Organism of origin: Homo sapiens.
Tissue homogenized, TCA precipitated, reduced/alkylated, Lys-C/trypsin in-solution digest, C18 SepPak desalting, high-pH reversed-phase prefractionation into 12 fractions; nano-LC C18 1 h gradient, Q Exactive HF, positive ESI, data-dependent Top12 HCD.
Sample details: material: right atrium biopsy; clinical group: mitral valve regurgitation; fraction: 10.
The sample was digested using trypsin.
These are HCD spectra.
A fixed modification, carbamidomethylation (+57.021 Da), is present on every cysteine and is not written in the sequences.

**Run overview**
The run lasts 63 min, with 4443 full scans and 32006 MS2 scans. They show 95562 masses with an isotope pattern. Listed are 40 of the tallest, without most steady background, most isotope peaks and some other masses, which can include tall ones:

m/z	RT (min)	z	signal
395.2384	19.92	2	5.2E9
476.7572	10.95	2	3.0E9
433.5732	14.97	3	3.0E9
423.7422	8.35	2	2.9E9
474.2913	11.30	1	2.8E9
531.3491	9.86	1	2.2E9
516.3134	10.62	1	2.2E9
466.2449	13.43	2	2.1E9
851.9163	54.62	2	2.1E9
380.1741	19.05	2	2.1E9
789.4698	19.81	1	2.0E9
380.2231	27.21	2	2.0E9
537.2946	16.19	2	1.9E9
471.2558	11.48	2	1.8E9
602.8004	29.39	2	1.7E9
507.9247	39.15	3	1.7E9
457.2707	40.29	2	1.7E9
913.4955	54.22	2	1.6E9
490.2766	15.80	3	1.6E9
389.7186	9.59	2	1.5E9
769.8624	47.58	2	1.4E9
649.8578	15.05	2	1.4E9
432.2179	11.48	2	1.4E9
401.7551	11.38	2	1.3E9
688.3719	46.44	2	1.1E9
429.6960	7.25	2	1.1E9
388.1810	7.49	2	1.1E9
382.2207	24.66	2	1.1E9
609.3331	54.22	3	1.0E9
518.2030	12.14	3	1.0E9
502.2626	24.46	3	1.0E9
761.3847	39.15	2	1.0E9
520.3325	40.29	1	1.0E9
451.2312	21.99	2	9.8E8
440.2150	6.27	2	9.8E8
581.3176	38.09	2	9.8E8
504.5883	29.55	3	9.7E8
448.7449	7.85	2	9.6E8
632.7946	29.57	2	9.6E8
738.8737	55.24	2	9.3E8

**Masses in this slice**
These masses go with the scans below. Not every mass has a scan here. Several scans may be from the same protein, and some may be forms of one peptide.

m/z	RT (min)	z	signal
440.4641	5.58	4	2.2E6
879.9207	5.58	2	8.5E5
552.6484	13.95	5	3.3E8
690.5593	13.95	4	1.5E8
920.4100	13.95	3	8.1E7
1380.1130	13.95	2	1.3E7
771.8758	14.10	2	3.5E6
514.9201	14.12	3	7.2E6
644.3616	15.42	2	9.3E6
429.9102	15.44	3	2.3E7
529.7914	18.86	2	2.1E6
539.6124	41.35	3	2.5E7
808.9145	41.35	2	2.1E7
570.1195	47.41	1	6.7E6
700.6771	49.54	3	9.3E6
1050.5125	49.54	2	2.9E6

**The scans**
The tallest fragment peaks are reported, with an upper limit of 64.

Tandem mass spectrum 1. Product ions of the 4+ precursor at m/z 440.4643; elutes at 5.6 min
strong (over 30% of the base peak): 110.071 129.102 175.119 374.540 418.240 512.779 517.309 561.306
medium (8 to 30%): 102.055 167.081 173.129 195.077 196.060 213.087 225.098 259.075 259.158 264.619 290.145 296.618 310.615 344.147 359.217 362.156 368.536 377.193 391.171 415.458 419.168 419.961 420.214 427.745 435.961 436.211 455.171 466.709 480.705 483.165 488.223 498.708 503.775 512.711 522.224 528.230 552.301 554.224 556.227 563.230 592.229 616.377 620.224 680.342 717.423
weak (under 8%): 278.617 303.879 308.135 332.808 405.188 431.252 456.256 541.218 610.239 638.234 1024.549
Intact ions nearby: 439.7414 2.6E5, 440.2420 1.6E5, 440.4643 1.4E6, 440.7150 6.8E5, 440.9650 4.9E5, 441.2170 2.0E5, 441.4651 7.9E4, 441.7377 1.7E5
Ion assignments: y1 +R at 175.119 | y2 +D at 290.145 | y3 +K at 418.240 | y4 +V at 517.309 | y4^2 at 259.158 | y5 +V at 616.377 | y6 +T at 717.423 | y6^2 at 359.217 | y7^2 +H at 427.745 | y8^2 +G at 456.256 | y9 +P[Oxidation] at 1024.549 | y9^2 at 512.779 | y10^2 +P at 561.306 | y10^3 at 374.540 | b5 at 638.234 | y9-H2O^2 at 503.775 | y10-H2O^2 at 552.301 | b2-CH4SO at 213.087 | b2-H2O at 259.075 | b4-H2O at 483.165 | b5-H2O at 620.224 | b5-H2O^2 at 310.615 | b9-H2O^2 at 512.711 | b10-H2O^2 at 563.230 | a1 at 102.055 | a5 at 610.239 | precursor-H2O^4 at 435.961 | precursor-NH3^4 at 436.211 | internal SH at 225.098 | internal P[Oxidation]GH at 308.135 | internal SHH-H2O at 344.147 | internal SHH at 362.156 | internal HPP[Oxidation]G at 405.188 | H immonium at 110.071
Interpretation: EM[Oxidation]SHHPP[Oxidation]GHTVVKDR (confidence 90%)
Source protein: Sarcoplasmic reticulum histidine-rich calcium-binding protein (HRC, P23327)

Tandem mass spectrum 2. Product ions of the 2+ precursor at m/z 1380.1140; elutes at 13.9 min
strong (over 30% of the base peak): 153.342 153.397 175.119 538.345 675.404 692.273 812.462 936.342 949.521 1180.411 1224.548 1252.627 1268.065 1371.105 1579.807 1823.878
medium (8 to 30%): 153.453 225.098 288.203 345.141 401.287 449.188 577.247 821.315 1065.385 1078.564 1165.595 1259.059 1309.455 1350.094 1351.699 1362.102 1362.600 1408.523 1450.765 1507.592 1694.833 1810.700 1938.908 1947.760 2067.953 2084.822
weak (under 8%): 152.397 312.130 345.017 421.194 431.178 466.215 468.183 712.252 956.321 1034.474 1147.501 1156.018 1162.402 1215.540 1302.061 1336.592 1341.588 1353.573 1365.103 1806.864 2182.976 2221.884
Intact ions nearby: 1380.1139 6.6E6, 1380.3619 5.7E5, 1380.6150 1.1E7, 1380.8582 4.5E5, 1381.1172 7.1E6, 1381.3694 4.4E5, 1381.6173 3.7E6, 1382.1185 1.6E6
Ion assignments: y1 +R at 175.119 | y2 +L at 288.203 | y3 +I at 401.287 | y4 +H at 538.345 | y5 +H at 675.404 | y6 +H at 812.462 | y7 +H at 949.521 | y8 +E at 1078.564 | y9 +S at 1165.595 | y10 +S at 1252.627 | y11 +V at 1351.699 | y12 +V at 1450.765 | y13 +E at 1579.807 | y14 +D at 1694.833 | y15 +E at 1823.878 | y16 +D at 1938.908 | y17 +E at 2067.953 | y17^2 at 1034.474 | y18 +D at 2182.976 | y19^2 +Q at 1156.018 | y20^2 +H at 1224.548 | y21^2 +S at 1268.065 | y22^2 +H at 1336.592 | b2 +SH at 225.098 | b3 +S at 312.130 | b4 +H at 449.188 | b5 +Q at 577.247 | b6 +D at 692.273 | b7 +E at 821.315 | b8 +D at 936.342 | b9 +E at 1065.385 | b10 +D at 1180.411 | b11 +E at 1309.455 | b12 +V at 1408.523 | b13 +V at 1507.592 | b16 +SSE at 1810.700 | b17 +H at 1947.760 | b18 +H at 2084.822 | b19 +H at 2221.884 | y15-NH3 at 1806.864 | y19-NH3^2 at 1147.501 | y20-H2O^2 at 1215.540 | y21-H2O^2 at 1259.059 | b4-H2O at 431.178 | b10-H2O at 1162.402 | a4 at 421.194 | precursor-H2O^2 at 1371.105 | internal SHQD at 468.183
Interpretation: SHSHQDEDEDEVVSSEHHHHILR (confidence 99%)
Source protein: Sarcoplasmic reticulum histidine-rich calcium-binding protein (HRC, P23327)

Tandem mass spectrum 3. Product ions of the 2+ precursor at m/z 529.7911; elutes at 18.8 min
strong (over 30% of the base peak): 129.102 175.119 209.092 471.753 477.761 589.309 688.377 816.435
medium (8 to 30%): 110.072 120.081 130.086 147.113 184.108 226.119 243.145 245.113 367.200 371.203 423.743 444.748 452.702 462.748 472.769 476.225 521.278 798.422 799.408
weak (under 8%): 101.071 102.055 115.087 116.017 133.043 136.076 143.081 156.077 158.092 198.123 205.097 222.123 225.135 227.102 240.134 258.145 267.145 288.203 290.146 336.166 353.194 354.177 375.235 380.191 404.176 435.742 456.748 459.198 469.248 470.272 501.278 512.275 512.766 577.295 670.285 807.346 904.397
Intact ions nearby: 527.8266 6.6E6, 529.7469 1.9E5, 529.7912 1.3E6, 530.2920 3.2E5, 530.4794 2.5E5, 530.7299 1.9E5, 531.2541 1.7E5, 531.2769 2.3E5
Ion assignments: y1 +R at 175.119 | y2 +D at 290.146 | y3 +W at 476.225 | y4 +L at 589.309 | y5 +V at 688.377 | y6 +Q at 816.435 | y7^2 +K at 472.769 | b2 +NK at 243.145 | b3 +Q at 371.203 | b4 +V at 470.272 | y1-NH3 at 158.092 | y3-NH3 at 459.198 | y6-H2O at 798.422 | y6-NH3 at 799.408 | b2-H2O at 225.135 | b2-NH3 at 226.119 | b3-H2O at 353.194 | b3-NH3 at 354.177 | precursor-NH3^2 at 521.278 | Q immonium at 101.071
Interpretation: NKQVLWDR (confidence 99%)
Source protein: Signal transducer and activator of transcription 1-alpha/beta (STAT1, P42224)

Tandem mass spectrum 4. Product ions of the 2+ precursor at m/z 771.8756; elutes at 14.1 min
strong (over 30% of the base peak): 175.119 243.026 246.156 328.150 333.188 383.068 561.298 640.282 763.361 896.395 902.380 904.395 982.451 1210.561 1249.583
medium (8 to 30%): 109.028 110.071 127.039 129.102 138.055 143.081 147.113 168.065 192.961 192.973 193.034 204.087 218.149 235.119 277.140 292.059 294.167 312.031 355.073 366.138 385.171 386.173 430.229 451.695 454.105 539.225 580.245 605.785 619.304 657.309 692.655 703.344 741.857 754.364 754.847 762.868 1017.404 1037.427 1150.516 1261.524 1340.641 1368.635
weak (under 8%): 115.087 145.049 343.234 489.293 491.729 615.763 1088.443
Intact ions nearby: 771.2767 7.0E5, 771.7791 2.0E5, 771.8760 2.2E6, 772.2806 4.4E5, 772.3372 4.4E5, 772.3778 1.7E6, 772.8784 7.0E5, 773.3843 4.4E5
Ion assignments: y1 +R at 175.119 | y2 +A at 246.156 | y3 +S at 333.188 | y5 +LD at 561.298 | y10 at 1037.427 | y11 +I at 1150.516 | y12 +V at 1249.583 | y13^2 +R at 703.344 | b2 +HR at 294.167 | b9 at 982.451 | b9^2 at 491.729 | b11 +LD at 1210.561 | b11^2 at 605.785 | b13 +SA at 1368.635 | b2-NH3 at 277.140 | b4-NH3 at 489.293 | a13 at 1340.641 | precursor-H2O^2 at 762.868 | precursor-NH3^2 at 763.361 | H immonium at 110.071
Interpretation: HRVIGSGCN[Deamidated]LDSAR (confidence 99%)
Source protein: L-lactate dehydrogenase B chain (LDHB, P07195)

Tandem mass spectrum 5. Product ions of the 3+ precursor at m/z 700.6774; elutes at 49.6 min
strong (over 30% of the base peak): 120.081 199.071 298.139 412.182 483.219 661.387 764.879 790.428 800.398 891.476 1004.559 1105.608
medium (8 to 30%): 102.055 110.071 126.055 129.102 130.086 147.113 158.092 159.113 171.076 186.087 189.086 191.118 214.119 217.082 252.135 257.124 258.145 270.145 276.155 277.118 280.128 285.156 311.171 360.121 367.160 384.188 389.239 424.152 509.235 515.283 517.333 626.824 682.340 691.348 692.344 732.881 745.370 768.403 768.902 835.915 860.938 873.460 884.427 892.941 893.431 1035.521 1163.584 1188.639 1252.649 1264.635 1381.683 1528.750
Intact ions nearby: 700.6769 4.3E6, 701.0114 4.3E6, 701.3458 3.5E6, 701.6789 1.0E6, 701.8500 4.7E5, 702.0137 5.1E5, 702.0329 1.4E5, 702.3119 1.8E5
Ion assignments: y1 +K at 147.113 | y2 +E at 276.155 | y3 +L at 389.239 | y4 +K at 517.333 | y6 +GS at 661.387 | y7 +E at 790.428 | y8 +T at 891.476 | y9 +L at 1004.559 | y10 +T at 1105.608 | y11 +M[Oxidation] at 1252.649 | y11^2 at 626.824 | y12 +E at 1381.683 | y12^2 at 691.348 | y13 +F at 1528.750 | y13^2 at 764.879 | y14^2 +A at 800.398 | y15^2 +A at 835.915 | y16^2 +N at 892.941 | b2 +ES at 217.082 | y1-H2O at 129.102 | y1-NH3 at 130.086 | y2-H2O at 258.145 | y8-H2O at 873.460 | y11-CH4SO at 1188.639 | y12-H2O^2 at 682.340 | y13-CH4SO^2 at 732.881 | y14-CH4SO^2 at 768.403 | y16-CH4SO^2 at 860.938 | y16-NH3^2 at 884.427 | b2-H2O at 199.071 | b3-H2O at 298.139 | b4-H2O at 412.182 | b5-H2O at 483.219 | a1 at 102.055 | a2 at 189.086 | internal NA-CO at 158.092 | internal NA at 186.087 | internal VN at 214.119 | internal NAA at 257.124 | internal FE at 277.118 | internal VNA at 285.156 | internal FEM[Oxidation] at 424.152 | F immonium at 120.081 | y14-CH4SO^2 iso1 at 768.902
Interpretation: ESVNAAFEM[Oxidation]TLTEGSKLEK (confidence 99%)
Source protein: Enoyl-CoA hydratase, mitochondrial (ECHS1, P30084)

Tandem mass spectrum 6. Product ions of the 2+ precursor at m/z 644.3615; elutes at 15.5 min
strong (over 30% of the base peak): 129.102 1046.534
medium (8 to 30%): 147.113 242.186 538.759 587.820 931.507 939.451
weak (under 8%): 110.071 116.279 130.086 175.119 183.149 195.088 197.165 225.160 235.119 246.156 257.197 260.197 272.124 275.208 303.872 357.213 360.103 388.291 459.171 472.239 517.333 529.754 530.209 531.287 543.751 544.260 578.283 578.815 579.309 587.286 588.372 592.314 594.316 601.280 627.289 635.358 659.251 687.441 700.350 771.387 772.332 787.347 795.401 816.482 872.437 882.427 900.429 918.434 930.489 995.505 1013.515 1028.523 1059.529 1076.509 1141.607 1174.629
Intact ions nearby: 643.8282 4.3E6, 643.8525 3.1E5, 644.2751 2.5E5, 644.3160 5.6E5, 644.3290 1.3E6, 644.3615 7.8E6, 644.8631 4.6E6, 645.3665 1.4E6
Ion assignments: y1 +K at 147.113 | y2 +K at 275.208 | y3 +L at 388.291 | y4 +Q[Deamidated] at 517.333 | y5 +A at 588.372 | y6 +V at 687.441 | y7 +E at 816.482 | y8 +D at 931.507 | y9 +D at 1046.534 | y10 +K at 1174.629 | y10^2 at 587.820 | b2 +LK at 242.186 | b3 +D at 357.213 | b4 +D at 472.239 | b5 +E at 601.280 | b6 +V at 700.350 | b7 +A at 771.387 | b8 +Q[Deamidated] at 900.429 | b9 +L at 1013.515 | b10 +K at 1141.607 | y1-H2O at 129.102 | y1-NH3 at 130.086 | y2-H2O at 257.197 | y9-H2O at 1028.523 | y10-H2O^2 at 578.815 | y10-NH3^2 at 579.309 | b2-NH3 at 225.160 | b8-H2O at 882.427 | b9-H2O at 995.505 | a8 at 872.437 | precursor-H2O^2 at 635.358 | internal DDE at 360.103 | internal DDEV at 459.171
Interpretation: LKDDEVAQ[Deamidated]LKK (confidence 99%)
Source protein: L-lactate dehydrogenase B chain (LDHB, P07195)

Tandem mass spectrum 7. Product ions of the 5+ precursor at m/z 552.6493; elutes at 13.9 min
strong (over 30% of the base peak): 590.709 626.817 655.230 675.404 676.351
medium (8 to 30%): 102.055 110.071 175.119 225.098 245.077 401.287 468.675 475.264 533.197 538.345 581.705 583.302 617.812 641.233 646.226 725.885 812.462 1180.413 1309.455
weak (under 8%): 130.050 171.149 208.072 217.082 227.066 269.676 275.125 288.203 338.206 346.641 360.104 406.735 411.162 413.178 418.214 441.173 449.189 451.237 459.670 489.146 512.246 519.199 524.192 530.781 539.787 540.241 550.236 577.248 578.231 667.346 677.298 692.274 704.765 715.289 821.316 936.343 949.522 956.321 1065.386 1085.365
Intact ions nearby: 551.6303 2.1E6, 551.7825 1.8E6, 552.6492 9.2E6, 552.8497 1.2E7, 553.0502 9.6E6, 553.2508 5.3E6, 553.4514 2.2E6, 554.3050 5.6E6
The same neutral mass as scan 2, in a different charge state and at about the same time. Shared peaks include that scan's b11, y1, y2, y3, y4, y5, y6 and y7.
Ion assignments: y1 +R at 175.119 | y2 +L at 288.203 | y3 +I at 401.287 | y4 +H at 538.345 | y4^2 at 269.676 | y5 +H at 675.404 | y5^2 at 338.206 | y6 +H at 812.462 | y6^2 at 406.735 | y7 +H at 949.522 | y7^2 at 475.264 | y8^2 +E at 539.787 | y9^2 +S at 583.302 | y10^2 +S at 626.817 | y10^3 at 418.214 | y11^2 +V at 676.351 | y11^3 at 451.237 | y12^2 +V at 725.885 | b2 +SH at 225.098 | b4 +SH at 449.189 | b5 +Q at 577.248 | b6 +D at 692.274 | b6^2 at 346.641 | b7 +E at 821.316 | b7^2 at 411.162 | b8 +D at 936.343 | b8^2 at 468.675 | b9 +E at 1065.386 | b9^2 at 533.197 | b10 +D at 1180.413 | b10^2 at 590.709 | b11 +E at 1309.455 | b11^2 at 655.230 | b12^2 +V at 704.765 | y8-H2O^2 at 530.781 | y10-H2O^2 at 617.812 | y11-H2O^2 at 667.346 | b8-H2O^2 at 459.670 | b9-H2O^2 at 524.192 | b10-H2O^2 at 581.705 | b11-H2O^2 at 646.226 | internal SE at 217.082 | internal DE-H2O at 227.066 | internal DE at 245.077 | internal HH at 275.125 | internal DED at 360.104 | internal SSEH at 441.173 | internal DEDE at 489.146 | E immonium at 102.055 | H immonium at 110.071
Interpretation: SHSHQDEDEDEVVSSEHHHHILR (confidence 99%)
Source protein: Sarcoplasmic reticulum histidine-rich calcium-binding protein (HRC, P23327)

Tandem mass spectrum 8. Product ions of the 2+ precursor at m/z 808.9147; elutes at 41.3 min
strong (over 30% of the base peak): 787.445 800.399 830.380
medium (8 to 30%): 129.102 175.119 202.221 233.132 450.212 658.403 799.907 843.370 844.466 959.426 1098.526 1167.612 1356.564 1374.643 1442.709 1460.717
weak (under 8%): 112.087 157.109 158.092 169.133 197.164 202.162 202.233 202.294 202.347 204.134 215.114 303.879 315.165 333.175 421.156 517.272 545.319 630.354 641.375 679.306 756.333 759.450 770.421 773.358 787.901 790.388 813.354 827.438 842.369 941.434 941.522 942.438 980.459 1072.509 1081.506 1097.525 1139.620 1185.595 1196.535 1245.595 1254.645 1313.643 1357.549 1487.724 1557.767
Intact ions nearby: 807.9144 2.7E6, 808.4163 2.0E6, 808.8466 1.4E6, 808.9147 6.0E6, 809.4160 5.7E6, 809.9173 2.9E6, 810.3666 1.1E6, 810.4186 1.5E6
Ion assignments: y1 +R at 175.119 | y4 +SMG at 450.212 | y7 +PPE at 773.358 | y8 +G at 830.380 | y9 +E at 959.426 | y10 +L at 1072.509 | y11 +L at 1185.595 | y12 +Q at 1313.643 | y13 +F at 1460.717 | b4 at 545.319 | b5 +L at 658.403 | b6 +E at 787.445 | b7 +G at 844.466 | b8 +P at 941.522 | b10 +PE at 1167.612 | b11 +S at 1254.645 | b13 +MG at 1442.709 | y1-H2O at 157.109 | y1-NH3 at 158.092 | y2-NH3 at 215.114 | y7-NH3 at 756.333 | y8-NH3 at 813.354 | b5-NH3 at 641.375 | b6-NH3 at 770.421 | b7-NH3 at 827.438 | a6 at 759.450 | a10 at 1139.620 | precursor-H2O^2 at 799.907 | precursor-NH3^2 at 800.399 | R-NH3 immonium at 112.087
Interpretation: RFQLLEGPPESMGR (confidence 99%)
Source protein: Rab GDP dissociation inhibitor alpha (GDI1, P31150)

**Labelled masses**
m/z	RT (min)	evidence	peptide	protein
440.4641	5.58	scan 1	EM[Oxidation]SHHPP[Oxidation]GHTVVKDR	HRC
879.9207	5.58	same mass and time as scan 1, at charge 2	EM[Oxidation]SHHPP[Oxidation]GHTVVKDR	HRC
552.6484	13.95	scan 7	SHSHQDEDEDEVVSSEHHHHILR	HRC
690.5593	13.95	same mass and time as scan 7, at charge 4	SHSHQDEDEDEVVSSEHHHHILR	HRC
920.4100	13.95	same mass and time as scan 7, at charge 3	SHSHQDEDEDEVVSSEHHHHILR	HRC
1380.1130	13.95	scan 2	SHSHQDEDEDEVVSSEHHHHILR	HRC
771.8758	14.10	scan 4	HRVIGSGCN[Deamidated]LDSAR	LDHB
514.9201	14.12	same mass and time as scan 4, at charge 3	HRVIGSGCN[Deamidated]LDSAR	LDHB
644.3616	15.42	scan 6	LKDDEVAQ[Deamidated]LKK	LDHB
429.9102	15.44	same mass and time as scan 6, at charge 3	LKDDEVAQ[Deamidated]LKK	LDHB
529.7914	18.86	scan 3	NKQVLWDR	STAT1
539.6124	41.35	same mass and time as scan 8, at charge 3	RFQLLEGPPESMGR	GDI1
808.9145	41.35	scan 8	RFQLLEGPPESMGR	GDI1
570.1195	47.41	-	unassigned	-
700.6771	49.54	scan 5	ESVNAAFEM[Oxidation]TLTEGSKLEK	ECHS1
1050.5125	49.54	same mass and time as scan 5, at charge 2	ESVNAAFEM[Oxidation]TLTEGSKLEK	ECHS1

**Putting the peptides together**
- Scans 1, 2 and 7: 2 peptides of Sarcoplasmic reticulum histidine-rich calcium-binding protein (HRC, P23327). These scans cover residues 157-179 and 460-474 of its 699 residues.
- Scans 4 and 6: 2 peptides of L-lactate dehydrogenase B chain (LDHB, P07195). These scans cover residues 157-170 and 309-319 of its 334 residues.